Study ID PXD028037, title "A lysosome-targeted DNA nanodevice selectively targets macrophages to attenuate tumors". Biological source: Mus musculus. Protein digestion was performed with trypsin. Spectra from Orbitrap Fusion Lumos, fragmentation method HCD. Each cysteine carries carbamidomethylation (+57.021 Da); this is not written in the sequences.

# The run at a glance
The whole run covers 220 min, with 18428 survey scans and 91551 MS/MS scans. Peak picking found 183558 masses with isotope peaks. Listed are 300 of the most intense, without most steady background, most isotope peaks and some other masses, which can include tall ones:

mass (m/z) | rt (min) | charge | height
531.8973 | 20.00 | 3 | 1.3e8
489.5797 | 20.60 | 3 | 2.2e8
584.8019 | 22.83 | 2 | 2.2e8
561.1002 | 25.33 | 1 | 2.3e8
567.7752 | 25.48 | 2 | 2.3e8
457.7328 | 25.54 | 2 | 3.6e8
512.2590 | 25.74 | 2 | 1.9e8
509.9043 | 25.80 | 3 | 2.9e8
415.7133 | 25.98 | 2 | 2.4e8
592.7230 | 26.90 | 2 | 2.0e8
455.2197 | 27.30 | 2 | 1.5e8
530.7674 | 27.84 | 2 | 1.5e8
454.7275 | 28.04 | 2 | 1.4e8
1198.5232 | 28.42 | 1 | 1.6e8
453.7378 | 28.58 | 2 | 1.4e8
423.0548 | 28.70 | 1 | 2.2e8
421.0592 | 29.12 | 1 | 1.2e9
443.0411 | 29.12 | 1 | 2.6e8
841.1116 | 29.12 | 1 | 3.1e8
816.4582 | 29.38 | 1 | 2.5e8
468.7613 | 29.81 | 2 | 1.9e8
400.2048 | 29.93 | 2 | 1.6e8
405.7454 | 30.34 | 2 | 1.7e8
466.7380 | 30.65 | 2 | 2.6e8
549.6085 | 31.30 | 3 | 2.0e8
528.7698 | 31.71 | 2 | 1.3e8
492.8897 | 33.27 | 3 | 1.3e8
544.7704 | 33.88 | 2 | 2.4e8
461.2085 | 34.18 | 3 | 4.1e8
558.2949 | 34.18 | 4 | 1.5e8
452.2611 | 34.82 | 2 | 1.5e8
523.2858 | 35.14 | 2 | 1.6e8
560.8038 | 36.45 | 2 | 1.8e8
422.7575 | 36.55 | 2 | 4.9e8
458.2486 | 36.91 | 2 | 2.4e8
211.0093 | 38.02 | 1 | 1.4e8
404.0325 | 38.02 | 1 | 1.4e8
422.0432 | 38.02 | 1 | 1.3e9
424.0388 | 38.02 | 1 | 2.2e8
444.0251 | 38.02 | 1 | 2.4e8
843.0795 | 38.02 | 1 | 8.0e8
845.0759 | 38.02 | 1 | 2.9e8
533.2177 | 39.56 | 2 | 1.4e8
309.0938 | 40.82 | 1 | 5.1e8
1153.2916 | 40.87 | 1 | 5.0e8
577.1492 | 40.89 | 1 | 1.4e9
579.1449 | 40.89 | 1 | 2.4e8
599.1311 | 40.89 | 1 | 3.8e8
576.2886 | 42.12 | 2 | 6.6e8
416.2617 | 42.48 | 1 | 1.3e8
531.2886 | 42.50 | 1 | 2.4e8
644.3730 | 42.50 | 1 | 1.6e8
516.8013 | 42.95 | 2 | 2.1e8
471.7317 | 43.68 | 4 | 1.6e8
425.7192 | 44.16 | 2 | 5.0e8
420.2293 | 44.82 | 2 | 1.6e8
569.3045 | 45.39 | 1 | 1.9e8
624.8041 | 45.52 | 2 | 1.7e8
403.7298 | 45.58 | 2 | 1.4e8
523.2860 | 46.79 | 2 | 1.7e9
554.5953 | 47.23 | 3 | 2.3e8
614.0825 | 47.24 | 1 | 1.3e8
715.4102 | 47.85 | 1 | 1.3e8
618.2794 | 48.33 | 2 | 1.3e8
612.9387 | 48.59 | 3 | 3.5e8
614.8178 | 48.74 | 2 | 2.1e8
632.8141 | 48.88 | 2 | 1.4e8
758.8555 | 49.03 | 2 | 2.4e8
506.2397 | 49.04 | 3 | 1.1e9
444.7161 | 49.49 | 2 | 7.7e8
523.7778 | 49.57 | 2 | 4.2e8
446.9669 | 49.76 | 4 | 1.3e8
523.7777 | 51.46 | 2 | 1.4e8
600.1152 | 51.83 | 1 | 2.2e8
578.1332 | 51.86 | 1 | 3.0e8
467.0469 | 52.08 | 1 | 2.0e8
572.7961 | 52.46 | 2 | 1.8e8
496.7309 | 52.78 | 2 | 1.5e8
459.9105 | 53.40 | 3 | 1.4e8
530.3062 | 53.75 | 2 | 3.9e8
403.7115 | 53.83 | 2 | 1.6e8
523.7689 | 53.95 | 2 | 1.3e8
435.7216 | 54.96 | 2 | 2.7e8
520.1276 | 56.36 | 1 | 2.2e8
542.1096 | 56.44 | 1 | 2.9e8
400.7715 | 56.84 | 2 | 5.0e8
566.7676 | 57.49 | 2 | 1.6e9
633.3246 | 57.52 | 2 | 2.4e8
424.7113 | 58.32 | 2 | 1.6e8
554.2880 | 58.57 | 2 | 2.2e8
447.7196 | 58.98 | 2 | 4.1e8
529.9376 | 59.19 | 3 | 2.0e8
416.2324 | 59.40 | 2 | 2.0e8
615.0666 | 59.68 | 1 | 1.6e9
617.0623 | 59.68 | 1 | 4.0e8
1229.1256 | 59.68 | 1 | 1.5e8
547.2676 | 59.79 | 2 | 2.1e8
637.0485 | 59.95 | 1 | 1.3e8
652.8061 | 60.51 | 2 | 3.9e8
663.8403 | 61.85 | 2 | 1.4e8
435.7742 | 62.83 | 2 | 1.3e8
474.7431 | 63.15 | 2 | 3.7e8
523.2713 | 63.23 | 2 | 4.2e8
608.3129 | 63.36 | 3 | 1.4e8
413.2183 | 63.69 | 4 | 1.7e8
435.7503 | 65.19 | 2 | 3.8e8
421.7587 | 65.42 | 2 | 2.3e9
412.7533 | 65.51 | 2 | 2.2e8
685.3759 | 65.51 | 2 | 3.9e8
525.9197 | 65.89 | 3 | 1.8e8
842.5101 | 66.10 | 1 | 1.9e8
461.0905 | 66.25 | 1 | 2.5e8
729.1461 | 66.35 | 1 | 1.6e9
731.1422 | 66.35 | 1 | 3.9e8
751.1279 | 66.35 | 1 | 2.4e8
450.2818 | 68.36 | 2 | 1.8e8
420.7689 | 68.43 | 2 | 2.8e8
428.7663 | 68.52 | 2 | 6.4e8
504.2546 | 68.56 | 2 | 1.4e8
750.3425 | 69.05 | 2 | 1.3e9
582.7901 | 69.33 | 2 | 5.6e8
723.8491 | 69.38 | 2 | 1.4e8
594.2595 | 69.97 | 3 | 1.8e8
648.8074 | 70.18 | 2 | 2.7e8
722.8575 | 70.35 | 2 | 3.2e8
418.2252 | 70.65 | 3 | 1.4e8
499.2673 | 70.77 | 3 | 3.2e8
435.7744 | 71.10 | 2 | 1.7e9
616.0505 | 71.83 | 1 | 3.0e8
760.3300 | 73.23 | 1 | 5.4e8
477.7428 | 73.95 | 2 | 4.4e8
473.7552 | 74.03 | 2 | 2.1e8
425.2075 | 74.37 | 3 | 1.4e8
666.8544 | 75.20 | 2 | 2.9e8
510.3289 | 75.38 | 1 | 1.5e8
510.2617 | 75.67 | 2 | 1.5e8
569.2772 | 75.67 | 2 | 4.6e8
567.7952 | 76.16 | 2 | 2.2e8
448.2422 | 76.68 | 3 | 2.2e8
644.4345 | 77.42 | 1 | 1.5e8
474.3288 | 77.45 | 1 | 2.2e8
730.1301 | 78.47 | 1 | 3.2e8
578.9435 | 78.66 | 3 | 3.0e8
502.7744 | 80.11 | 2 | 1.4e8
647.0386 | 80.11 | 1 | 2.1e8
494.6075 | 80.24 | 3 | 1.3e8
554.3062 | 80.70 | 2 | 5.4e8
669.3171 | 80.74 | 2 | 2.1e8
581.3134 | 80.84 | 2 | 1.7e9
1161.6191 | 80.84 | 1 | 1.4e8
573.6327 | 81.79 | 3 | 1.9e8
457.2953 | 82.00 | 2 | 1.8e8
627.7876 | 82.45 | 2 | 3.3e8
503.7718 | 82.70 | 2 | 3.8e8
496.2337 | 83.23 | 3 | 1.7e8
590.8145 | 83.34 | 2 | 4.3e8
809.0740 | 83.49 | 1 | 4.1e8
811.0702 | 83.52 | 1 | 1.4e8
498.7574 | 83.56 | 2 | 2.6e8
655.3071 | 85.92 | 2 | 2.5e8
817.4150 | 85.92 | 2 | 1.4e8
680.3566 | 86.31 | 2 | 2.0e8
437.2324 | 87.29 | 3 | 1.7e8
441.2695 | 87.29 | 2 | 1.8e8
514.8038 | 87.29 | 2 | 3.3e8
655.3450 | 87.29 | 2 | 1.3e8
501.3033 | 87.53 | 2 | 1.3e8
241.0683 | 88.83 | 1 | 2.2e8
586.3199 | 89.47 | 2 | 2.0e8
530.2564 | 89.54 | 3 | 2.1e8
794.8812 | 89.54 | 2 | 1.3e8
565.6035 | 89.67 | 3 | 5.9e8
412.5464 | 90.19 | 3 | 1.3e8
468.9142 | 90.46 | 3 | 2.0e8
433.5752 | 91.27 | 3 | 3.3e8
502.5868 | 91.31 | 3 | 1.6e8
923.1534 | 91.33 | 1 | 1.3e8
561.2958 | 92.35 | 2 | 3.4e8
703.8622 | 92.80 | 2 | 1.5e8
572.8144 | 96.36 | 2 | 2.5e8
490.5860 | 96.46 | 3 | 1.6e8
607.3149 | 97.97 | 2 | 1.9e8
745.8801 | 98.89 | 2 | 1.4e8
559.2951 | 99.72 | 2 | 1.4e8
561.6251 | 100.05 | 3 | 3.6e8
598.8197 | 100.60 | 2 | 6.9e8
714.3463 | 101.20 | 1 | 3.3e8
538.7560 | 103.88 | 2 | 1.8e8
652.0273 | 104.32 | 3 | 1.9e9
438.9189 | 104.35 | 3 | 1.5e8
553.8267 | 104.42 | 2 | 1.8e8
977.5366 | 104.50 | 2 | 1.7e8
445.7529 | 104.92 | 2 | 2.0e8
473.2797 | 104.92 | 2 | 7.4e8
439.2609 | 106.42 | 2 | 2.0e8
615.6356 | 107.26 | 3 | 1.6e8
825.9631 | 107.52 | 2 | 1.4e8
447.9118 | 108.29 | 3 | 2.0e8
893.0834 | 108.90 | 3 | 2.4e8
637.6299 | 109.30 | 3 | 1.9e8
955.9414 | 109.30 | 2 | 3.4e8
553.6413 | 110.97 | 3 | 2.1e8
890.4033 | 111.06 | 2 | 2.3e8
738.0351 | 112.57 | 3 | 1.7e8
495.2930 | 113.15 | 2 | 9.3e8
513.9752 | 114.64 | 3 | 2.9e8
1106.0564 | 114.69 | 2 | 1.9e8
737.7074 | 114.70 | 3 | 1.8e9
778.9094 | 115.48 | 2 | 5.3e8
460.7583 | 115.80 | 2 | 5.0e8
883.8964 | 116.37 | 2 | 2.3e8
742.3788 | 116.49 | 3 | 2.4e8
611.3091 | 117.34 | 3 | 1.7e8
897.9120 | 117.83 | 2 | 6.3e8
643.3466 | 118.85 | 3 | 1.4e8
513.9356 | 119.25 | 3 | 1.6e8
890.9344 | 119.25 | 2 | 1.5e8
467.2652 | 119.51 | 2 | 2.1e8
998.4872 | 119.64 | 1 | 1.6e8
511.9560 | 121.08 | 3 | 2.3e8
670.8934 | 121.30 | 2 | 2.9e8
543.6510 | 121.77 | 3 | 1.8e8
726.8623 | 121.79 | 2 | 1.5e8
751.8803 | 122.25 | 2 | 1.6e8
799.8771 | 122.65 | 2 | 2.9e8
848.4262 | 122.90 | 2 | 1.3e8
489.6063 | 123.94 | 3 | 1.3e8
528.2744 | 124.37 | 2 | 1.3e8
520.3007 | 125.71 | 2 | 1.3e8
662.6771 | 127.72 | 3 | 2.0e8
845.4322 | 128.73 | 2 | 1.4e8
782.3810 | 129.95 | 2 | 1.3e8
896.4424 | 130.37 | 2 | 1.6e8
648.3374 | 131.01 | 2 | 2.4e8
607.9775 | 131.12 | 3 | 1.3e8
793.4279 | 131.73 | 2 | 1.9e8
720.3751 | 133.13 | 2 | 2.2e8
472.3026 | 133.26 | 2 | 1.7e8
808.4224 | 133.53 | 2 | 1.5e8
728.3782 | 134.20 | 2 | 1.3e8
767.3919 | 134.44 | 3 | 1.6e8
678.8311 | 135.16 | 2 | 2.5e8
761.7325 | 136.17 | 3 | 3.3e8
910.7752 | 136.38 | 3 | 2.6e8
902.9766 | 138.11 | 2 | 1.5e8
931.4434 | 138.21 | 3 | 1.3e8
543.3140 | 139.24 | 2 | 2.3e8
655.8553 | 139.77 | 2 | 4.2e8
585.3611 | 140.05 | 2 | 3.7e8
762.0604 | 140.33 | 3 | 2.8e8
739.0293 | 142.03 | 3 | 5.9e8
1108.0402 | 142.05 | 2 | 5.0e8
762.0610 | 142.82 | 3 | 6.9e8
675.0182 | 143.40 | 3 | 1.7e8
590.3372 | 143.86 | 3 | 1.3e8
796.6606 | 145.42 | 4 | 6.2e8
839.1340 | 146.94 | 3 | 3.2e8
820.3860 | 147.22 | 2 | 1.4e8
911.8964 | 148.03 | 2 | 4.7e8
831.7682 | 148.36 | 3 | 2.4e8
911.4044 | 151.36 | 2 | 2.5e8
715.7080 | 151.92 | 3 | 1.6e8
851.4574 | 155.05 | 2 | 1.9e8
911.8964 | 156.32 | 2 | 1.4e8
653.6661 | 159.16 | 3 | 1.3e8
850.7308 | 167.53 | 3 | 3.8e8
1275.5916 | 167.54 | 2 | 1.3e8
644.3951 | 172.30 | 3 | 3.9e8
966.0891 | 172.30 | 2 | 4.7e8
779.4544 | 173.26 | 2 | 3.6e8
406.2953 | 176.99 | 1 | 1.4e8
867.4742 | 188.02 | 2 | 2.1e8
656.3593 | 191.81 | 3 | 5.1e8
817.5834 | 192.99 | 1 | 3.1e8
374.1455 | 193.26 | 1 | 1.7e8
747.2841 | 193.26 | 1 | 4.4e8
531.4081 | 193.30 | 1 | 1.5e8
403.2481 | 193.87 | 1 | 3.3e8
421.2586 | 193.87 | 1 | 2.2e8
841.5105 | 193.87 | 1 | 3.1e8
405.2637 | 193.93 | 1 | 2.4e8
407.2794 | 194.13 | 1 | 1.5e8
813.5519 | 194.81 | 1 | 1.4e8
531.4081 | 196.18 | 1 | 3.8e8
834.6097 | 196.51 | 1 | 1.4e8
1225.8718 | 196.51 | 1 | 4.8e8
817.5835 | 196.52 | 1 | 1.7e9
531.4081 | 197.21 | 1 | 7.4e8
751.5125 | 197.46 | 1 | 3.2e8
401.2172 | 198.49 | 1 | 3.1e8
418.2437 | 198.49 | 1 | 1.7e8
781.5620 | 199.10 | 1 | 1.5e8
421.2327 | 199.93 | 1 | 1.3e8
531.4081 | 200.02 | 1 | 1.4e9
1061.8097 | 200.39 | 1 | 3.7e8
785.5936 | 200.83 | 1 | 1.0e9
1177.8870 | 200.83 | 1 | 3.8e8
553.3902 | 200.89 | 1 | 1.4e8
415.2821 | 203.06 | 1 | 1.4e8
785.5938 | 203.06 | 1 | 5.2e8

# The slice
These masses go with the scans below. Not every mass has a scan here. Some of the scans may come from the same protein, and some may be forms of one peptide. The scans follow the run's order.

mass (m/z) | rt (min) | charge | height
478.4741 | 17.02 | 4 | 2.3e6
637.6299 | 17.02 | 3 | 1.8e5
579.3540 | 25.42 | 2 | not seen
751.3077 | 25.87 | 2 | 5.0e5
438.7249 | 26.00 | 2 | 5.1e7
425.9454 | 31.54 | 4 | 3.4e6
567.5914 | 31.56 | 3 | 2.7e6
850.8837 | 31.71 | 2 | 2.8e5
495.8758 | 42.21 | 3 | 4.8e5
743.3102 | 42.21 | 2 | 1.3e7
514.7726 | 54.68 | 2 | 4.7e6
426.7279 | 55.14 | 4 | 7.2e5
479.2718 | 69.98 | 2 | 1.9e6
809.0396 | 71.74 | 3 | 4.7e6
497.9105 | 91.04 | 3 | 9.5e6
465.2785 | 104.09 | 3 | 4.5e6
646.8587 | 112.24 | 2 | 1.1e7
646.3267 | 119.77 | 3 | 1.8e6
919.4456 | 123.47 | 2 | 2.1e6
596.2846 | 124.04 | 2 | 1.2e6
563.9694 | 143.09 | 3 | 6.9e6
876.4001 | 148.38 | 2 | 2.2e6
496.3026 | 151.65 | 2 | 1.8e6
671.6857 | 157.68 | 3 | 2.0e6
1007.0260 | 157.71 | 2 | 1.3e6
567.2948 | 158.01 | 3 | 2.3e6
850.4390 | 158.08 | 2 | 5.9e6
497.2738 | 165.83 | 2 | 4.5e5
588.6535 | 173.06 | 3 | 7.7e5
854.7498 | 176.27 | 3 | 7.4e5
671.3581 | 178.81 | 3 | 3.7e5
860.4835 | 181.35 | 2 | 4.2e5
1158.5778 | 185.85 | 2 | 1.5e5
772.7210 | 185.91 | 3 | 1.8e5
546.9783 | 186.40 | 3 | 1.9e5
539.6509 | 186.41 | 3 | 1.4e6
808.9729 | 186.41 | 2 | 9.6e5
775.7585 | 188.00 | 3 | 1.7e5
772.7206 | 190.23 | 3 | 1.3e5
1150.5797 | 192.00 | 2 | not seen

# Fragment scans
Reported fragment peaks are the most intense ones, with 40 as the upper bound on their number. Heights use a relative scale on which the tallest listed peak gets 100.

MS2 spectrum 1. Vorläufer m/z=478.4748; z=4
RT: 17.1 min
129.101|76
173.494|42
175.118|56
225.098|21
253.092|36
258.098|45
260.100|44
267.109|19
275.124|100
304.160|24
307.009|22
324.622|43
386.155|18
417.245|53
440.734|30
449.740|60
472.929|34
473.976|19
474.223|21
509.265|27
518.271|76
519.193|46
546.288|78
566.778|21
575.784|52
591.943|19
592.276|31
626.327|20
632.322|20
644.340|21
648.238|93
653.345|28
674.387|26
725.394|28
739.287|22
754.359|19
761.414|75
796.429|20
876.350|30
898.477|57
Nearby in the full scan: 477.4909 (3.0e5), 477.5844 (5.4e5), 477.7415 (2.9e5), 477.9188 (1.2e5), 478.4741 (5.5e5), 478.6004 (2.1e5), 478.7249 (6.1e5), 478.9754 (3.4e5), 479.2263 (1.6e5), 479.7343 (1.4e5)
Ion assignments: y1 (175.12), y2 (304.16), y3 (417.25), y4 (546.29), y5 (674.39), y6 (761.41), y7 (898.48), y7(2+) (449.74), y8(2+) (518.27), y9(2+) (575.78), y10(2+) (632.32), y12(2+) (754.36), y14(3+) (591.94), b2 (275.12), b4 (519.19), b4(2+) (260.10), b5 (648.24), b5(2+) (324.62), b7 (876.35), y7-H2O(2+) (440.73), y8-H2O(2+) (509.27), y9-H2O(2+) (566.78), b3-H2O (386.16), precursor-H2O(4+) (473.98), precursor-NH3(4+) (474.22), int HS (225.10), int DH (253.09), int HE (267.11), y14(3+)+i (592.28)
Likeliest peptide: HHEDEIDHHSKEIER
Reliability: 0.99
Protein: ATPase inhibitor, mitochondrial (Atp5if1, O35143)

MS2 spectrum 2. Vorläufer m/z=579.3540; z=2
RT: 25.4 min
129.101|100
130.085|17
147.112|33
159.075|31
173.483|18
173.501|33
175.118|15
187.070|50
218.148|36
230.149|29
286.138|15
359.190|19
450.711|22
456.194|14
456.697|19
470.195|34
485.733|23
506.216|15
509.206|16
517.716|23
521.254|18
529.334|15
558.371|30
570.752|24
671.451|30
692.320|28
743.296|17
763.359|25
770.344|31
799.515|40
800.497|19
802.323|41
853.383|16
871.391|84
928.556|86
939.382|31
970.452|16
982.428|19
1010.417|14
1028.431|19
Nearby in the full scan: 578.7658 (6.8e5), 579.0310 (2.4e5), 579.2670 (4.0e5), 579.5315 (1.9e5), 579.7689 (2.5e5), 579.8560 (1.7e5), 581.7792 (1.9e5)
Ion assignments: y1 (147.11), y5 (558.37), y6 (671.45), y7 (799.52), y8 (928.56), b2 (230.15), b3 (359.19), y1-H2O (129.10), y1-NH3 (130.09)
Likeliest peptide: TKEQLAALRK
Reliability: 0.99
Protein: ATPase inhibitor, mitochondrial (Atp5if1, O35143)

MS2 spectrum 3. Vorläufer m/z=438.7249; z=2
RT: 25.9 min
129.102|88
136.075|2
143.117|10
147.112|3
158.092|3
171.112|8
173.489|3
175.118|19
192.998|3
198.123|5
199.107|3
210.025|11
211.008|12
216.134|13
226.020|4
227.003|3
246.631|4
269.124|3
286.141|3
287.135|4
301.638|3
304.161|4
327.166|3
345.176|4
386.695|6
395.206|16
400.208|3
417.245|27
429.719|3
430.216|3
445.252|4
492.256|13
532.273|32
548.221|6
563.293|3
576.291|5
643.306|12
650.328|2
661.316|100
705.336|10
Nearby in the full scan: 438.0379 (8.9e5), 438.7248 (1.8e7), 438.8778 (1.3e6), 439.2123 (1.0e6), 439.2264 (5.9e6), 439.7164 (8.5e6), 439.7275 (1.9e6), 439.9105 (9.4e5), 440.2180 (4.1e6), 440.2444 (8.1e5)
Ion assignments: y1 (147.11), y4 (532.27), y5 (661.32), y6(2+) (395.21), b2 (216.13), b3 (345.18), b5(2+) (301.64), y1-H2O (129.10), y5-H2O (643.31), y6-NH3(2+) (386.70), b2-H2O (198.12), b2-NH3 (199.11), b3-H2O (327.17), precursor-H2O(2+) (429.72), precursor-NH3(2+) (430.22)
Likeliest peptide: SKEEQQK
Reliability: 0.95
Protein: Small ribosomal subunit protein uS5m (Mrps5, Q99N87)

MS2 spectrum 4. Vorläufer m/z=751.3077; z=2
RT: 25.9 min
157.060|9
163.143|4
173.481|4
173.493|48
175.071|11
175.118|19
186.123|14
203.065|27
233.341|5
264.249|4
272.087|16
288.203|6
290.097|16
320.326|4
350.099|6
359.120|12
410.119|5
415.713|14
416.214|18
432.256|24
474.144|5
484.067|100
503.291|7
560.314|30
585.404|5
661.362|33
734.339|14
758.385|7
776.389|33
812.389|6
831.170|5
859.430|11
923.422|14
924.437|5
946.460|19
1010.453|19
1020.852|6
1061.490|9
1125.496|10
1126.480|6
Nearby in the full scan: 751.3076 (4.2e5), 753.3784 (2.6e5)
Ion assignments: y1 (175.12), y2 (288.20), y4 (432.26), y5 (503.29), y6 (560.31), y7 (661.36), y8 (776.39), y9 (923.42), y10 (1010.45), b2 (203.07), b3 (290.10), y8-H2O (758.39), y9-CH4SO (859.43), y10-CH4SO (946.46), y11-CH4SO (1061.49), b3-H2O (272.09), b4-H2O (359.12), b5-H2O (474.14), a2 (175.07), int DSM[Oxidation] (350.10)
Likeliest peptide: SDSSDSM[Oxidation]DTGAGSIR
Reliability: 0.99
Protein: ATPase inhibitor, mitochondrial (Atp5if1, O35143)

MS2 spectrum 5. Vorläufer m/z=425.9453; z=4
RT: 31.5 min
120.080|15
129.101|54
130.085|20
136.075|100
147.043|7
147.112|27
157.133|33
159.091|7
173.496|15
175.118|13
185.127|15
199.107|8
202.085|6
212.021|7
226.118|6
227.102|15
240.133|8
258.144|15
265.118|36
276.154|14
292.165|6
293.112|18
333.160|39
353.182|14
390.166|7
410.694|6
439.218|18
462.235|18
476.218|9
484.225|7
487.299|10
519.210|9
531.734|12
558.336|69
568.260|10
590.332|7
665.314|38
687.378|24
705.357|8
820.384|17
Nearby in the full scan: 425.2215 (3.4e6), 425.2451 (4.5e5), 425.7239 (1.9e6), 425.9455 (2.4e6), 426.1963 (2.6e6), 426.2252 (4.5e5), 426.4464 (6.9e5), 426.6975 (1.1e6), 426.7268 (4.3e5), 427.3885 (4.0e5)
Ion assignments: y1 (147.11), y2 (276.15), y3 (462.24), y4 (590.33), y5 (705.36), y5(2+) (353.18), y6 (820.38), y6(2+) (410.69), y7(2+) (476.22), b2 (292.17), y1-H2O (129.10), y1-NH3 (130.09), y2-H2O (258.14), y8-NH3(2+) (531.73), Y immonium (136.08), W immonium (159.09)
Likeliest peptide: YKENSQMDDKWEK
Reliability: 0.99
Protein: Vacuolar protein sorting-associated protein 35 (Vps35, Q9EQH3)

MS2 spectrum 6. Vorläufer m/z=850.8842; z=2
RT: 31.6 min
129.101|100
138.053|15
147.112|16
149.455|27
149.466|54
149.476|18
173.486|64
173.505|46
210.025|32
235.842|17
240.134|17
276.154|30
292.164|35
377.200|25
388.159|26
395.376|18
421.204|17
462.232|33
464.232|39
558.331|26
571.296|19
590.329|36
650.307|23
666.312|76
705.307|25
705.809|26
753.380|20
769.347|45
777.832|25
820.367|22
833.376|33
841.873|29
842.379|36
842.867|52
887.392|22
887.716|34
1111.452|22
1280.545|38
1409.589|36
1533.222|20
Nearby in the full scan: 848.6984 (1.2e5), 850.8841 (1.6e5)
Same neutral mass as scan 5, in a different charge state and at about the same time. Recurring here: that scan's b2, y1, y2, y3, y4 and y6.
Ion assignments: y1 (147.11), y2 (276.15), y3 (462.23), y4 (590.33), y6 (820.37), y10 (1280.55), y11 (1409.59), y11(2+) (705.31), y12(2+) (769.35), b2 (292.16), b3 (421.20), b9 (1111.45), b12(2+) (777.83), y1-H2O (129.10), precursor-H2O(2+) (841.87), precursor-NH3(2+) (842.38), y11(2+)+i (705.81)
Likeliest peptide: YKENSQMDDKWEK
Reliability: 0.99
Protein: Vacuolar protein sorting-associated protein 35 (Vps35, Q9EQH3)

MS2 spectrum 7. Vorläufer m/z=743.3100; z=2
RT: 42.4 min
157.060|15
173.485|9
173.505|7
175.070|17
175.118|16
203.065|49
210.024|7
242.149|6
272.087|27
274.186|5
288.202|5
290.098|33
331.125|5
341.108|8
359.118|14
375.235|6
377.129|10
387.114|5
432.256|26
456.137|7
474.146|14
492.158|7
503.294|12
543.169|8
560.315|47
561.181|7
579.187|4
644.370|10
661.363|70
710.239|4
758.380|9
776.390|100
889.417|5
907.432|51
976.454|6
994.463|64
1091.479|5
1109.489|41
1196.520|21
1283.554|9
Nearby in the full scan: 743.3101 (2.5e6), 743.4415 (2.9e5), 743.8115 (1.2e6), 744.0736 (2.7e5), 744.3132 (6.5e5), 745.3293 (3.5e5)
Against scan 4, the neutral mass is about 16.00 Da lighter. The peaks in common include scan 4's b3, y1, y2, y4, y5, y6, y7 and y8. Moved by the same mass: that scan's y9 to 907.43, y10 to 994.46.
Ion assignments: y1 (175.12), y2 (288.20), y3 (375.24), y4 (432.26), y5 (503.29), y6 (560.32), y7 (661.36), y8 (776.39), y9 (907.43), y10 (994.46), y11 (1109.49), y12 (1196.52), y13 (1283.55), b2 (203.07), b3 (290.10), b4 (377.13), b5 (492.16), b6 (579.19), y8-H2O (758.38), y9-H2O (889.42), y10-H2O (976.45), y11-H2O (1091.48), b3-H2O (272.09), b4-H2O (359.12), b5-H2O (474.15), b6-H2O (561.18), a2 (175.07)
Likeliest peptide: SDSSDSMDTGAGSIR
Reliability: 0.99
Protein: ATPase inhibitor, mitochondrial (Atp5if1, O35143)

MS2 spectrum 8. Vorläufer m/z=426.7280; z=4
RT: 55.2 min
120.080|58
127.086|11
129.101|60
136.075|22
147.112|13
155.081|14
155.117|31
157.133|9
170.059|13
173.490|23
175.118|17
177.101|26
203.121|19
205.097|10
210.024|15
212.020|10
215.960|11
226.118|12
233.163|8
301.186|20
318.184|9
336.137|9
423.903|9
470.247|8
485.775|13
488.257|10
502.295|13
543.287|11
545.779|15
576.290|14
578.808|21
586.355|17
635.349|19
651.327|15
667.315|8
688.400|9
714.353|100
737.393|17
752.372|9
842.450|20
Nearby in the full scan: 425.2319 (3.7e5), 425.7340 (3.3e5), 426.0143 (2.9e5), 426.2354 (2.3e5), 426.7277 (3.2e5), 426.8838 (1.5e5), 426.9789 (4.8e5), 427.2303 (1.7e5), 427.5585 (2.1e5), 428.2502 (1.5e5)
Ion assignments: y1 (175.12), y4 (488.26), y6 (714.35), y7 (842.45), y8(2+) (485.78), y9(2+) (543.29), y10(2+) (578.81), y11(2+) (635.35), y11(3+) (423.90), y13(2+) (737.39), y4-H2O (470.25), a2 (203.12), int GF-CO (177.10), int GF (205.10), int GFL (318.18), int MGF (336.14), F immonium (120.08)
Likeliest peptide: VMGFLADKKPEQGQR
Reliability: 0.99
Protein: Cleavage and polyadenylation specificity factor subunit 3 (Cpsf3, Q9QXK7)

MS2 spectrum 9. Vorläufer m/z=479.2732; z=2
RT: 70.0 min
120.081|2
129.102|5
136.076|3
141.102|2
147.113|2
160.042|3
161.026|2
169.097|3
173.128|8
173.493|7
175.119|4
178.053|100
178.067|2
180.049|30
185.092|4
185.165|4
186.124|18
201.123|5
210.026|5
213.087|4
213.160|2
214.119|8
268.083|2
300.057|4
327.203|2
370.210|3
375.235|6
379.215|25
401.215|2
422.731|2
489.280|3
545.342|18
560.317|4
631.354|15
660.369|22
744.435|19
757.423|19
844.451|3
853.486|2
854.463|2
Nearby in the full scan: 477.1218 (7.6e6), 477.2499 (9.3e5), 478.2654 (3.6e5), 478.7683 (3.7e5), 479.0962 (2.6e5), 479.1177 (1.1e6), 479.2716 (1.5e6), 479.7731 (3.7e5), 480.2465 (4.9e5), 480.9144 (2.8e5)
Ion assignments: y1 (175.12), y3 (375.24), y5 (545.34), y6 (660.37), y7 (757.42), y7(2+) (379.22), y8 (844.45), y8(2+) (422.73), b2 (201.12), y7-H2O(2+) (370.21), a2 (173.13)
Likeliest peptide: LSPDGLTVR
Reliability: 0.99
Protein: Tripartite motif-containing protein 14 (Trim14, Q8BVW3)

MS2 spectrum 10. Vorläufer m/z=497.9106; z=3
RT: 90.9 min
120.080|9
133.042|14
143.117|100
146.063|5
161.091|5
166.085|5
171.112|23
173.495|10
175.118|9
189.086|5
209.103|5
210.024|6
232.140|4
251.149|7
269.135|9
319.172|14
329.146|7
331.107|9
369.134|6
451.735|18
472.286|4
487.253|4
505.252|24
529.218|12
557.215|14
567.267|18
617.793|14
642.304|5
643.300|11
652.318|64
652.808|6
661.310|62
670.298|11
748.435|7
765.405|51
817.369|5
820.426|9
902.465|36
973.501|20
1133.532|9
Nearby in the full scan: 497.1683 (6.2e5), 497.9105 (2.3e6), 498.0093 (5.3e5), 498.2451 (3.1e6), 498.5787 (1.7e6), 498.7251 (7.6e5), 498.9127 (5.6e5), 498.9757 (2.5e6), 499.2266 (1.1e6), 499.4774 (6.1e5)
Ion assignments: y1 (175.12), y2 (232.14), y3 (319.17), y4 (505.25), y5 (652.32), y6 (765.41), y7 (902.47), y7(2+) (451.74), y8 (973.50), y8(2+) (487.25), y9 (1133.53), y9(2+) (567.27), y10(2+) (617.79), y11(2+) (661.31), b2 (171.11), a2 (143.12), int ST-CO (161.09), int ST (189.09), int AH (209.10), int HL (251.15), int CAH (369.13), F immonium (120.08), C(cam) immonium (133.04)
Likeliest peptide: AVSTCAHLFWSGR
Reliability: 0.99
Protein: Vacuolar protein sorting-associated protein 35 (Vps35, Q9EQH3)

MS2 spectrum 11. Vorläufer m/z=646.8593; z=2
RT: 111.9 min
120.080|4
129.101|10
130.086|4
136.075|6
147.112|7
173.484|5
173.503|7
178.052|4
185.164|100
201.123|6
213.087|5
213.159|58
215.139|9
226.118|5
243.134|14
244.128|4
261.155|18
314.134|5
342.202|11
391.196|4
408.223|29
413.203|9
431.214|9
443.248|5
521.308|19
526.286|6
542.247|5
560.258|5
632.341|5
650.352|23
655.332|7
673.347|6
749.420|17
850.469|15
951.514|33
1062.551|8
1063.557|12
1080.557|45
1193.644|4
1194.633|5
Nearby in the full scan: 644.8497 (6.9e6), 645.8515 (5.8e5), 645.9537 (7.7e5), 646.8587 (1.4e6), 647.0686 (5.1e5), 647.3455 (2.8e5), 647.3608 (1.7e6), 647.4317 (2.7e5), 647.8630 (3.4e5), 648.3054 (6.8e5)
Ion assignments: y1 (147.11), y2 (261.16), y3 (408.22), y4 (521.31), y5 (650.35), y6 (749.42), y7 (850.47), y8 (951.51), y9 (1080.56), y10 (1193.64), b2 (213.16), b3 (342.20), b4 (443.25), y1-H2O (129.10), y1-NH3 (130.09), y2-NH3 (244.13), y3-NH3 (391.20), y5-H2O (632.34), y9-H2O (1062.55), b5-H2O (526.29), a2 (185.16), int TV (201.12), int LE-CO (215.14), int LE (243.13), int ETTV (431.21), F immonium (120.08)
Likeliest peptide: VLETTVEIFNK
Reliability: 0.99
Protein: Vacuolar protein sorting-associated protein 35 (Vps35, Q9EQH3)

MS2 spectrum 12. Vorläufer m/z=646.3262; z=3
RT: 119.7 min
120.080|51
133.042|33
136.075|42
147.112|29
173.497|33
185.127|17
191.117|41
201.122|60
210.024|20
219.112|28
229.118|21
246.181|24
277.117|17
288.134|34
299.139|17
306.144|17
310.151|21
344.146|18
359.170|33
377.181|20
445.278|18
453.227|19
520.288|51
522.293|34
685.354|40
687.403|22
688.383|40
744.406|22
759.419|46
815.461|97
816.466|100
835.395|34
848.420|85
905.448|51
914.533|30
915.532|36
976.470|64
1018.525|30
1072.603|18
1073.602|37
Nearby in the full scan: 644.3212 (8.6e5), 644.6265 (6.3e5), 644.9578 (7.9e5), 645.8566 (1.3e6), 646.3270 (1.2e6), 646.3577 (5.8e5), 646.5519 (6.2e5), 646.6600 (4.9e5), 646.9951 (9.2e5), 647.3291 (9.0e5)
Ion assignments: y1 (147.11), y2 (246.18), y4 (522.29), y5 (685.35), y6 (848.42), y8 (1018.53), b3 (310.15), b5 (520.29), b7 (688.38), b8 (759.42), b10 (976.47), F immonium (120.08), C(cam) immonium (133.04), Y immonium (136.08)
Likeliest peptide: ATHPIPAACGIYYFEVK
Reliability: 0.99
Protein: Ran-binding protein 10 (Ranbp10, Q6VN19) (or a close relative)

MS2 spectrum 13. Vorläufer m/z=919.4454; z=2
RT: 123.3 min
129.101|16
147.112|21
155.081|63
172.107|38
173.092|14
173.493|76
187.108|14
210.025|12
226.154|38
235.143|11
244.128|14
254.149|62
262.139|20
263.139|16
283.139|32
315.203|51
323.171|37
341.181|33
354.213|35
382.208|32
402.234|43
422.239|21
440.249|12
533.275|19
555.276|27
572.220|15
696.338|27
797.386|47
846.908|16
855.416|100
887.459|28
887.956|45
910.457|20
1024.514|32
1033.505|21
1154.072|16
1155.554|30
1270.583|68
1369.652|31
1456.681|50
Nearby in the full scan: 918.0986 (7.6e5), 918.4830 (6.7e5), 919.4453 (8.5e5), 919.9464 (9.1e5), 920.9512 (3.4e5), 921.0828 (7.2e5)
Ion assignments: y1 (147.11), y3 (315.20), y4 (402.23), y5 (533.28), y6 (696.34), y7 (797.39), y9 (1024.51), y10 (1155.55), y11 (1270.58), y12 (1369.65), y13 (1456.68), y16(2+) (855.42), b4 (283.14), b5 (382.21), y1-H2O (129.10), y16-NH3(2+) (846.91), a5 (354.21), int PG (155.08), int VS (187.11), int GVS (244.13), int PGV (254.15), int PGVS (341.18), int PGVSV (440.25), int PGVSVD (555.28)
Likeliest peptide: GAPGVSVDMNITYMSPAK
Reliability: 0.99
Protein: Acyl-coenzyme A thioesterase 13 (Acot13, Q9CQR4)

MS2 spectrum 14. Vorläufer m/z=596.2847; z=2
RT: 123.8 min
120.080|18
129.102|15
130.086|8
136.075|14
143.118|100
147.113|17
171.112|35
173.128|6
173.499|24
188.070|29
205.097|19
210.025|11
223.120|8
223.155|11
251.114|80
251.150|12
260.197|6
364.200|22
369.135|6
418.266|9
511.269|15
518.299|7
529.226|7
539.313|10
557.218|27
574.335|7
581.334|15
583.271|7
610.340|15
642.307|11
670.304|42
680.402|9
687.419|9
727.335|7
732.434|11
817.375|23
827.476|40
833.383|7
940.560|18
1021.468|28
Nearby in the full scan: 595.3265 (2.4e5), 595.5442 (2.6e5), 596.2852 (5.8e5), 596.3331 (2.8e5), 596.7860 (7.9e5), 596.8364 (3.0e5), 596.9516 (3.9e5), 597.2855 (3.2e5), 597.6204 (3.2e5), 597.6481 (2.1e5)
Relative to scan 10, the neutral mass is about 300.16 Da lighter. Shared peaks include that scan's b2. Shifted by that mass: that scan's y4 to 205.10 (y1 here), y9 to 833.38 (y6 here).
Ion assignments: y1 (205.10), y6 (833.38), y8 (1021.47), b2 (171.11), a2 (143.12), int CAH (369.14), F immonium (120.08)
Likeliest peptide: AVSTCAHLFW
Reliability: 0.50
Protein: Vacuolar protein sorting-associated protein 35 (Vps35, Q9EQH3), if the peptide is right

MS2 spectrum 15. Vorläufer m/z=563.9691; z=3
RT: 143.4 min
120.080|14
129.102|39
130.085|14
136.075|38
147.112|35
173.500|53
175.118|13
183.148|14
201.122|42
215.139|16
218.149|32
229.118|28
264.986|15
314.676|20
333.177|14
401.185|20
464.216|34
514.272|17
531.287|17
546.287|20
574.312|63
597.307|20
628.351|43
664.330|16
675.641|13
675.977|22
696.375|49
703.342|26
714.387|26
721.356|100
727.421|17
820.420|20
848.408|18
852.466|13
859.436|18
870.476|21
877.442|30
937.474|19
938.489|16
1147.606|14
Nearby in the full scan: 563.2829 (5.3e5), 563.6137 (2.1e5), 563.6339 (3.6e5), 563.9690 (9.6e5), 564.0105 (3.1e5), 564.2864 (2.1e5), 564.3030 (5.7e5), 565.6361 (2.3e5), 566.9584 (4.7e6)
Ion assignments: y1 (147.11), y2 (218.15), y3 (333.18), y4 (464.22), y6 (664.33), y7 (721.36), y8 (820.42), y9 (877.44), b7 (714.39), b9 (870.48), y1-H2O (129.10), y1-NH3 (130.09), y2-NH3 (201.12), y7-H2O (703.34), y9-H2O (859.44), b7-H2O (696.38), b9-H2O (852.47), int LT (215.14), int PTMA (401.19), int PTMAL (514.27)
Likeliest peptide: VPTMALTVGVGTVMDAK
Reliability: 0.98
Protein: Glucosamine-6-phosphate deaminase 1 (Gnpda1, O88958)

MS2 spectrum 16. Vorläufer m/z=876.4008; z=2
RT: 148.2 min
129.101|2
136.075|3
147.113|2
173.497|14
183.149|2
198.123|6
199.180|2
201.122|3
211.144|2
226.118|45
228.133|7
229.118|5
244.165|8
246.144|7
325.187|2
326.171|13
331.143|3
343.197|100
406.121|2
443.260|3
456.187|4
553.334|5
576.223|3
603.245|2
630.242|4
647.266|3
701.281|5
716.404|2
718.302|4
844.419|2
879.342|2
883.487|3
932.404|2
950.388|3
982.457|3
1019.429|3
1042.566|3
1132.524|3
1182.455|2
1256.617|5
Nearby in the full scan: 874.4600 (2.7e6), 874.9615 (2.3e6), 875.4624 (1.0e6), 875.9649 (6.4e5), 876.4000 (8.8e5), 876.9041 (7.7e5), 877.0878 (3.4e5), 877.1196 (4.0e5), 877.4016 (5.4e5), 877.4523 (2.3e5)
Ion assignments: y2 (246.14), y3 (343.20), y5 (553.33), y6 (716.40), b3 (406.12), b5 (576.22), b6 (647.27), b7 (718.30), y2-H2O (228.13), y2-NH3 (229.12), y3-H2O (325.19), y3-NH3 (326.17), b6-NH3 (630.24), b7-NH3 (701.28), int PI-CO (183.15), int PQ-CO (198.12), int PI (211.14), int PQ (226.12), int CGL (331.14), Y immonium (136.08)
Likeliest peptide: NMCGLAACASYPIPQV
Reliability: 0.99
Protein: Pro-cathepsin H (Ctsh, P49935)

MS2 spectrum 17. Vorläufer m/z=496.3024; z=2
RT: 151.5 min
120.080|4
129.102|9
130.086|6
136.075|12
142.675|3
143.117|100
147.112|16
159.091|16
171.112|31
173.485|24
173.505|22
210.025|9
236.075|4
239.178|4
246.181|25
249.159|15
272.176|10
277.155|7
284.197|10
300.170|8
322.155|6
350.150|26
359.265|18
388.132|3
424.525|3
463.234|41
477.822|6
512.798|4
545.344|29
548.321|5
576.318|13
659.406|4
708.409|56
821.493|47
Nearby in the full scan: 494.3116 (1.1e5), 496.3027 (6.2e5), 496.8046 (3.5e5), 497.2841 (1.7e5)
Ion assignments: y1 (147.11), y2 (246.18), y3 (359.27), y4 (545.34), y5 (708.41), y6 (821.49), b2 (171.11), b3 (284.20), y1-H2O (129.10), y1-NH3 (130.09), a2 (143.12), int LY-CO (249.16), int WI-CO (272.18), int LY (277.16), int WI (300.17), int YW-CO (322.16), int YW (350.15), int LYW (463.23), int LLYW (576.32), Y immonium (136.08), W immonium (159.09)
Likeliest peptide: GLLYWIVK
Reliability: 0.99
Protein: Pro-cathepsin H (Ctsh, P49935)

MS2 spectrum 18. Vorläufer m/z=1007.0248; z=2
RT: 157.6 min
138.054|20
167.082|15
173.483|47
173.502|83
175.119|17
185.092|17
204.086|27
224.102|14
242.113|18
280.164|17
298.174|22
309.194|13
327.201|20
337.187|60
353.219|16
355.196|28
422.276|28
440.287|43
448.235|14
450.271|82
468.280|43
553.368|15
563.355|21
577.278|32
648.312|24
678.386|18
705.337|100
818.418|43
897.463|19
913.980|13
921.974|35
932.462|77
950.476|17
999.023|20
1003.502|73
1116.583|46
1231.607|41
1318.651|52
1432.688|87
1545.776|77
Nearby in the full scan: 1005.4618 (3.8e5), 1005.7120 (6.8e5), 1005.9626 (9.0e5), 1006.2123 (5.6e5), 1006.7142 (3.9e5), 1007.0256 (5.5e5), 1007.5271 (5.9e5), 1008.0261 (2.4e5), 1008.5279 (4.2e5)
Ion assignments: y1 (175.12), y3 (448.24), y4 (577.28), y5 (648.31), y6 (705.34), y7 (818.42), y8 (932.46), y9 (1003.50), y10 (1116.58), y11 (1231.61), y12 (1318.65), y13 (1432.69), y14 (1545.78), y17(2+) (921.97), y18(2+) (950.48), b4 (355.20), b5 (468.28), b9 (897.46), b4-H2O (337.19), b5-H2O (450.27), b6-H2O (563.36), b7-NH3 (678.39), a4 (327.20), a5 (440.29), int PS-H2O (167.08), int PS (185.09), int GPS-H2O (224.10), int GPS (242.11), int PSI-H2O (280.16), int PSI (298.17)
Likeliest peptide: IGPSILNSDLANLGAECLR
Reliability: 0.99
Protein: Ribulose-phosphate 3-epimerase (Rpe, Q8VEE0)

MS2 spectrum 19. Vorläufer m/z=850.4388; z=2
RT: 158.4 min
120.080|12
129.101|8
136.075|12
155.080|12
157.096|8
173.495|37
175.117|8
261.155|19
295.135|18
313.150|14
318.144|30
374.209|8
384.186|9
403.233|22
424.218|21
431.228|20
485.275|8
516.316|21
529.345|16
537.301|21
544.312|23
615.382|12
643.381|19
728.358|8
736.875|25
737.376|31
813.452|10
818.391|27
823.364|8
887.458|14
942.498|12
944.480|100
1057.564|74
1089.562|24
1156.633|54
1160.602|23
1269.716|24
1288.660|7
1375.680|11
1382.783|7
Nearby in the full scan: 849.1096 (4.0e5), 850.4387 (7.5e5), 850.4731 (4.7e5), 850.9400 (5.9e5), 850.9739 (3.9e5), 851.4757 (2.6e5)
Ion assignments: y2 (261.16), y3 (424.22), y4 (537.30), y6 (813.45), y7 (942.50), y8 (1089.56), y9 (1160.60), y10 (1288.66), y11 (1375.68), y12(2+) (736.88), y1-H2O (129.10), y12-NH3(2+) (728.36), int PSQ (313.15), int PSQA (384.19), F immonium (120.08), Y immonium (136.08), y12(2+)+i (737.38)
Likeliest peptide: GGLPSQAFEYILYNK
Reliability: 0.99
Protein: Pro-cathepsin H (Ctsh, P49935)
Likely interfering peptide: GPYLLVLGQDDIQLR [z=2] - b2 (155.08), y1 (175.12), b3 (318.14), b4 (431.23), y4 (529.35), b5 (544.31), b6 (643.38), y7 (887.46), y8 (944.48), y9 (1057.56), y10 (1156.63), y11 (1269.72)

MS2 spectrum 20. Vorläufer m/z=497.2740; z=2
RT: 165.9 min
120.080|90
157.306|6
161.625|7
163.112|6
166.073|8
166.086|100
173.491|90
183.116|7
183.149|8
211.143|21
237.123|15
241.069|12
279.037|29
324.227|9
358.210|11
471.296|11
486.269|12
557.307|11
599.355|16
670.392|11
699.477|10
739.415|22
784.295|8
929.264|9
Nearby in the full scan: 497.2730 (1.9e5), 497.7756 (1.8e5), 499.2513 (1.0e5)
Ion assignments: y1 (166.09), y2 (237.12), b2 (211.14), b3 (324.23), b4 (471.30), b5 (599.36), b6 (670.39), b7-H2O (739.42), a2 (183.15), int PLF (358.21), int PLFQ (486.27), int PLFQA (557.31), F immonium (120.08)
Likeliest peptide: LPLFQASAF
Reliability: 0.99
Protein: Solute carrier family 23 member 2 (Slc23a2, Q9EPR4) (or a close relative)

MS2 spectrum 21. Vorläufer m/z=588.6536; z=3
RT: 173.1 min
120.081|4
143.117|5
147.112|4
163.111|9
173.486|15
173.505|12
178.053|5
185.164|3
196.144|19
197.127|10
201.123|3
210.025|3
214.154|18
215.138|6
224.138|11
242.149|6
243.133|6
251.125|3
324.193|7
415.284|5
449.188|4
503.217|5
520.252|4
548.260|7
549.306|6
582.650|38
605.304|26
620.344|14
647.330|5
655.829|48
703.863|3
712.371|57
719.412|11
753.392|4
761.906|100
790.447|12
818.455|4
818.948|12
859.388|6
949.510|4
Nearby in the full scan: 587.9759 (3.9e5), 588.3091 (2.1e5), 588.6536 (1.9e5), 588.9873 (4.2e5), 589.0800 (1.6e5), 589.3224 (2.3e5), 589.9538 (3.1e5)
Ion assignments: y3 (449.19), y4 (548.26), y5 (647.33), y8(2+) (520.25), y10(2+) (605.30), y11(2+) (655.83), y12(2+) (712.37), y13(2+) (761.91), y14(2+) (818.46), b2 (242.15), y12-NH3(2+) (703.86), y13-NH3(2+) (753.39), b2-H2O (224.14), b3-NH3 (324.19), a2 (214.15), precursor-H2O(3+) (582.65), int LT-H2O (197.13), int LT (215.14)
Likeliest peptide: QIVLTGILEQVVNCR and a sodium ion in place of a proton (+21.982 Da), position not fixed by the fragments
Reliability: 0.90
Protein: Vacuolar protein sorting-associated protein 35 (Vps35, Q9EQH3)

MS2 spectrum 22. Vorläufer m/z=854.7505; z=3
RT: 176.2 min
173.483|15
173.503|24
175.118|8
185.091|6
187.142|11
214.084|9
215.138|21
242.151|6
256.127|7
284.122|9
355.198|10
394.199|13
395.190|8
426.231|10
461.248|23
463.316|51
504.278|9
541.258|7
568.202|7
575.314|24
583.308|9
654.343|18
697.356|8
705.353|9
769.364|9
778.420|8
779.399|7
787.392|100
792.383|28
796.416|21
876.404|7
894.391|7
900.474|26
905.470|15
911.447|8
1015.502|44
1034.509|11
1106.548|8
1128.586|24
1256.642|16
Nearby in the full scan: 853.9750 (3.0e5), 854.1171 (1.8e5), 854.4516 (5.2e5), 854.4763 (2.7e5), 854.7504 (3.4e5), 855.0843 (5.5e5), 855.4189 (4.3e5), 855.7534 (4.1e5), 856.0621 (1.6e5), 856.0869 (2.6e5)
Ion assignments: none
Likeliest peptide: not identified
Several fragments fit a peptide of similar m/z: TLLPLLLESSTESAAEISSNSLER [z=3] - y1 (175.12), b2 (215.14), y4 (504.28), y6 (705.35), y7 (792.38), y8 (905.47), y9 (1034.51)

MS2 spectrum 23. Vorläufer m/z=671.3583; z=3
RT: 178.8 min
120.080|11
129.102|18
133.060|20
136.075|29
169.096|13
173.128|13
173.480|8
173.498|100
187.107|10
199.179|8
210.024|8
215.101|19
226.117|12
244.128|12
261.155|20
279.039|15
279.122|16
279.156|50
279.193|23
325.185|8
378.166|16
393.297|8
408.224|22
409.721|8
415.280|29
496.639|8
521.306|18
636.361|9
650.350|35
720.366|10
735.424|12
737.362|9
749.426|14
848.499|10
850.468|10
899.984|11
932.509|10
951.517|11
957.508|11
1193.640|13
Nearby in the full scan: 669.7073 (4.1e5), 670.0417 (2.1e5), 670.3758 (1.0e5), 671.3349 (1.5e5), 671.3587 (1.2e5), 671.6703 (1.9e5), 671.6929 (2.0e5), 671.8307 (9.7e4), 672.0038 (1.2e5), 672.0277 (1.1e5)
Relative to scan 11, the neutral mass is about 719.35 Da heavier. Shared peaks include that scan's y2, y3, y4, y5, y6, y7, y8 and y10. Shifted by that mass: scan 11's b2 to 932.51 (b8 here).
Ion assignments: y2 (261.16), y3 (408.22), y4 (521.31), y5 (650.35), y6 (749.43), y7 (850.47), y8 (951.52), y10 (1193.64), b2 (215.10), b3 (378.17), b6 (720.37), b8 (932.51), y1-H2O (129.10), y2-NH3 (244.13), a2 (187.11), F immonium (120.08), Y immonium (136.08)
Likeliest peptide: VDYVDKVLETTVEIFNK
Reliability: 0.99
Protein: Vacuolar protein sorting-associated protein 35 (Vps35, Q9EQH3)

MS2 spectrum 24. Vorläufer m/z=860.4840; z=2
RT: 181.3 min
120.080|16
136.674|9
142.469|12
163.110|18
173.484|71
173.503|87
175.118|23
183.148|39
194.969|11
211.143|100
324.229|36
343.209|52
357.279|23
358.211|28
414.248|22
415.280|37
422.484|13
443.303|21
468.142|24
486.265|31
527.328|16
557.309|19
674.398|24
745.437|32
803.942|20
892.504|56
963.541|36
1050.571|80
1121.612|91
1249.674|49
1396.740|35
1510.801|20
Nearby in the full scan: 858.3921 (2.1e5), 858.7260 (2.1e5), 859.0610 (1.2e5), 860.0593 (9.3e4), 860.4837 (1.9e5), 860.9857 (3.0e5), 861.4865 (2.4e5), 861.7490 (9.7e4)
Relative to scan 20, the neutral mass is about 726.42 Da heavier. Recurring here: that scan's b2 and b3. Shifted by that mass: that scan's y1 to 892.50 (y8 here), y2 to 963.54 (y9 here).
Ion assignments: y1 (175.12), y3 (343.21), y4 (414.25), y5 (527.33), y6 (674.40), y7 (745.44), y8 (892.50), y9 (963.54), y10 (1050.57), y11 (1121.61), y12 (1249.67), y13 (1396.74), y15(2+) (803.94), b2 (211.14), b3 (324.23), a2 (183.15), int PLF (358.21), int PLFQA (557.31), F immonium (120.08)
Likeliest peptide: LPLFQASAFAFLAPAR
Reliability: 0.99
Protein: Solute carrier family 23 member 2 (Slc23a2, Q9EPR4)

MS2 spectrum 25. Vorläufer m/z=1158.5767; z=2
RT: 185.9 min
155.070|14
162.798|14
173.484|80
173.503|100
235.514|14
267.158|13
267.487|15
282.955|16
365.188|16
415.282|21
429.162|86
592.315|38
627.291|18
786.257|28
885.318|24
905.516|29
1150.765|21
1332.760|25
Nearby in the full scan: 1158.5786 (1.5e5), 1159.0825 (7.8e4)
Ion assignments: y3 (365.19), y5 (592.32), y8 (905.52), y12 (1332.76), b7 (786.26), int PSED (429.16)
Likeliest peptide: [Gln->pyro-Glu]-QDMPSEDVVSLQVSLINLAM[Oxidation]K
Reliability: 0.90
Protein: Vacuolar protein sorting-associated protein 35 (Vps35, Q9EQH3)

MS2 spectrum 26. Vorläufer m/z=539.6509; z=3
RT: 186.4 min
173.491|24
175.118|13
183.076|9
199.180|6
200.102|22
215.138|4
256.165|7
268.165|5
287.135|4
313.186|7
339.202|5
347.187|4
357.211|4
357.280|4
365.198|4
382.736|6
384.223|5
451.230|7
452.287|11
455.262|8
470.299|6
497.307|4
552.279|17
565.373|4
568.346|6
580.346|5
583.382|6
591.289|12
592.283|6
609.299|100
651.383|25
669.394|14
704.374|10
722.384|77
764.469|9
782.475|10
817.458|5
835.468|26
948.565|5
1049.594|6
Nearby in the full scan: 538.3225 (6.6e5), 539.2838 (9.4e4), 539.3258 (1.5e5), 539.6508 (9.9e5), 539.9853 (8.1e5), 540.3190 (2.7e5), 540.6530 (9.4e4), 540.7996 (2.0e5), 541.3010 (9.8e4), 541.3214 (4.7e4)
Ion assignments: y1 (175.12), y3 (451.23), y4 (552.28), y5 (609.30), y6 (722.38), y7 (835.47), y8 (948.57), y9 (1049.59), b2 (200.10), b3 (313.19), b4 (384.22), b5 (455.26), b6 (568.35), b7 (669.39), b8 (782.48), y2-NH3 (287.14), y5-H2O (591.29), y5-NH3 (592.28), y6-H2O (704.37), y7-H2O (817.46), b2-NH3 (183.08), b7-H2O (651.38), b8-H2O (764.47), int IT (215.14), int LAA (256.17), int AAIT (357.21)
Likeliest peptide: AQLAAITLIIGTFER
Reliability: 0.99
Protein: Vacuolar protein sorting-associated protein 35 (Vps35, Q9EQH3)

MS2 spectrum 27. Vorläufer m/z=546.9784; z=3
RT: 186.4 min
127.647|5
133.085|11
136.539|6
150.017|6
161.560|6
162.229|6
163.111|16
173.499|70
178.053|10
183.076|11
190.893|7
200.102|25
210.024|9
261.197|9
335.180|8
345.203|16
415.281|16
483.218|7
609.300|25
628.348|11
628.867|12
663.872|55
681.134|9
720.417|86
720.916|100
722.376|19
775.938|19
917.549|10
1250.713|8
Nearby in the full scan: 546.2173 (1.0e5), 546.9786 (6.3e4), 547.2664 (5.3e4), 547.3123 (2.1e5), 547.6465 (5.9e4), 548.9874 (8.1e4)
Ion assignments: none
Likeliest peptide: no peptide assigned

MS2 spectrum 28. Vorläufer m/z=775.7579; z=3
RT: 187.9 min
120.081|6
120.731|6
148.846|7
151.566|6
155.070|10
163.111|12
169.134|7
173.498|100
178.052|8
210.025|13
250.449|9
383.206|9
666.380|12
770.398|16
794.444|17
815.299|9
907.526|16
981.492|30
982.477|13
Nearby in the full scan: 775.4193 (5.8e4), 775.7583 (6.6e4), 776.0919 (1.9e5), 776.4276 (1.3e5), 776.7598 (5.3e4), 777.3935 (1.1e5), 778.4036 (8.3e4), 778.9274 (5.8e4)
Ion assignments: y6 (666.38), y7 (794.44), y8 (907.53), b7 (770.40), b9 (981.49)
Likeliest peptide: VWGIGQEPNPVQLLQAYIATK
Reliability: 0.90
Protein: Tripartite motif-containing protein 14 (Trim14, Q8BVW3)

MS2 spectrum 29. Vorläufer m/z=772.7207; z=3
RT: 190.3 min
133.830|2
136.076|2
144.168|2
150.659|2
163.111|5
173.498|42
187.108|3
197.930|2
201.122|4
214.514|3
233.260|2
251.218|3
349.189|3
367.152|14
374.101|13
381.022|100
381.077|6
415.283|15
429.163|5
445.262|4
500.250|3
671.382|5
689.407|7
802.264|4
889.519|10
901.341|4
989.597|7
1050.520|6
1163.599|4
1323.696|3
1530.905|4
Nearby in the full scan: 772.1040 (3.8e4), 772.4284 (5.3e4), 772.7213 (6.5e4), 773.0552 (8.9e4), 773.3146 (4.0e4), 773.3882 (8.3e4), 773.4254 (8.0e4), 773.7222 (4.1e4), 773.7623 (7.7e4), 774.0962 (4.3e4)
Ion assignments: y3 (349.19), y6 (689.41), y8 (889.52), y8(2+) (445.26), b3 (374.10), b7 (802.26), b8 (901.34)
Likeliest peptide: [Gln->pyro-Glu]-QDM[Oxidation]PSEDVVSLQVSLINLAMK
Reliability: 0.90
Protein: Vacuolar protein sorting-associated protein 35 (Vps35, Q9EQH3)

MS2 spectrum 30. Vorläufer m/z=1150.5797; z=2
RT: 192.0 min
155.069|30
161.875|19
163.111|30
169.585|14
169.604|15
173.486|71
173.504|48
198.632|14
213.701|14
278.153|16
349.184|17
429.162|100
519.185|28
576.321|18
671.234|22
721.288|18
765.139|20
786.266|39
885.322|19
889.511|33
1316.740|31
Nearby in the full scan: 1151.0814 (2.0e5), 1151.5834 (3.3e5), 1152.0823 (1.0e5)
Against scan 25, the neutral mass is about 15.99 Da lighter. Recurring here: that scan's b7. Shifted by that mass: scan 25's y3 to 349.18, y5 to 576.32, y8 to 889.51, y12 to 1316.74.
Ion assignments: y2 (278.15), y3 (349.18), y5 (576.32), y8 (889.51), y12 (1316.74), b6 (671.23), b7 (786.27), b8 (885.32), int PSED (429.16)
Likeliest peptide: [Gln->pyro-Glu]-QDMPSEDVVSLQVSLINLAMK
Reliability: 0.90
Protein: Vacuolar protein sorting-associated protein 35 (Vps35, Q9EQH3)

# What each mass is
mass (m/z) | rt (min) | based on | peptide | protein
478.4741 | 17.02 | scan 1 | HHEDEIDHHSKEIER | Atp5if1
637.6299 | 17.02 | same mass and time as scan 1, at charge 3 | HHEDEIDHHSKEIER | Atp5if1
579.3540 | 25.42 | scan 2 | TKEQLAALRK | Atp5if1
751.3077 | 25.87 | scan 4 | SDSSDSM[Oxidation]DTGAGSIR | Atp5if1
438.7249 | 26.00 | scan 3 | SKEEQQK | Mrps5
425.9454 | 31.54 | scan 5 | YKENSQMDDKWEK | Vps35
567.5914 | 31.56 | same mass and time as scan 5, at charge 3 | YKENSQMDDKWEK | Vps35
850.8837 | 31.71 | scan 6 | YKENSQMDDKWEK | Vps35
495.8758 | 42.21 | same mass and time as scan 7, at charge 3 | SDSSDSMDTGAGSIR | Atp5if1
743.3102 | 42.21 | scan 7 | SDSSDSMDTGAGSIR | Atp5if1
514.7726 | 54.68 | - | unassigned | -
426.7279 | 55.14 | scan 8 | VMGFLADKKPEQGQR | Cpsf3
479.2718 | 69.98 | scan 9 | LSPDGLTVR | Trim14
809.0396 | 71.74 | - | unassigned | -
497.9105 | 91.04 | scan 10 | AVSTCAHLFWSGR | Vps35
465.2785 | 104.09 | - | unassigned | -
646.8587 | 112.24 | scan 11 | VLETTVEIFNK | Vps35
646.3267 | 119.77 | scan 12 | ATHPIPAACGIYYFEVK | Ranbp10 (or a close relative)
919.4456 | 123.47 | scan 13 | GAPGVSVDMNITYMSPAK | Acot13
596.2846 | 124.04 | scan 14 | AVSTCAHLFW (uncertain) | Vps35, if the peptide is right
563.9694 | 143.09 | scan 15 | VPTMALTVGVGTVMDAK | Gnpda1
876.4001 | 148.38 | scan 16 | NMCGLAACASYPIPQV | Ctsh
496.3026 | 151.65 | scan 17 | GLLYWIVK | Ctsh
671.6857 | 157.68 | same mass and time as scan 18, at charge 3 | IGPSILNSDLANLGAECLR | Rpe
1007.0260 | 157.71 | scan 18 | IGPSILNSDLANLGAECLR | Rpe
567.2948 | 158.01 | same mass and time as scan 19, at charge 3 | GGLPSQAFEYILYNK | Ctsh
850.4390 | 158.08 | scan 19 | GGLPSQAFEYILYNK | Ctsh
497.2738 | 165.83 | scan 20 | LPLFQASAF | Slc23a2 (or a close relative)
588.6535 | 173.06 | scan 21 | QIVLTGILEQVVNCR and a sodium ion in place of a proton (+21.982 Da), position not fixed by the fragments | Vps35
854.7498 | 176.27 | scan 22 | unassigned | -
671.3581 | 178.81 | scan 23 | VDYVDKVLETTVEIFNK | Vps35
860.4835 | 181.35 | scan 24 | LPLFQASAFAFLAPAR | Slc23a2
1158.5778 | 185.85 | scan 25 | [Gln->pyro-Glu]-QDMPSEDVVSLQVSLINLAM[Oxidation]K | Vps35
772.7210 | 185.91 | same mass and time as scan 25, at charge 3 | [Gln->pyro-Glu]-QDMPSEDVVSLQVSLINLAM[Oxidation]K | Vps35
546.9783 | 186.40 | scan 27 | unassigned | -
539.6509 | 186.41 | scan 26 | AQLAAITLIIGTFER | Vps35
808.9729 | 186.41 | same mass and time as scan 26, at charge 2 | AQLAAITLIIGTFER | Vps35
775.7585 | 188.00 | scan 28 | VWGIGQEPNPVQLLQAYIATK | Trim14
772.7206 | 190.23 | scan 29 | [Gln->pyro-Glu]-QDM[Oxidation]PSEDVVSLQVSLINLAMK | Vps35
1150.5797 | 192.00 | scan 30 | [Gln->pyro-Glu]-QDMPSEDVVSLQVSLINLAMK | Vps35

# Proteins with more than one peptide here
- Scans 1, 2, 4 and 7: 3 peptides of ATPase inhibitor, mitochondrial (Atp5if1, O35143). These scans cover residues 27-41 and 63-87 of its 106 residues.
- Scans 5, 6, 10, 11, 21, 23, 25, 26, 29 and 30: 7 peptides of Vacuolar protein sorting-associated protein 35 (Vps35, Q9EQH3). These scans cover residues 240-254, 340-360, 366-382, 543-555, 623-637 and 669-681 of its 796 residues. Scan 14 may belong here too.
- Scans 9 and 28: 2 peptides of Tripartite motif-containing protein 14 (Trim14, Q8BVW3). These scans cover residues 163-183 and 280-288 of its 440 residues.
- Scans 16, 17 and 19: 3 peptides of Pro-cathepsin H (Ctsh, P49935). These scans cover residues 181-195, 291-298 and 318-333 of its 333 residues.
- Scans 20 and 24: 2 peptides of Solute carrier family 23 member 2 (Slc23a2, Q9EPR4). These scans cover residues 162-177 of its 648 residues. 1 of the peptides could also come from a close relative.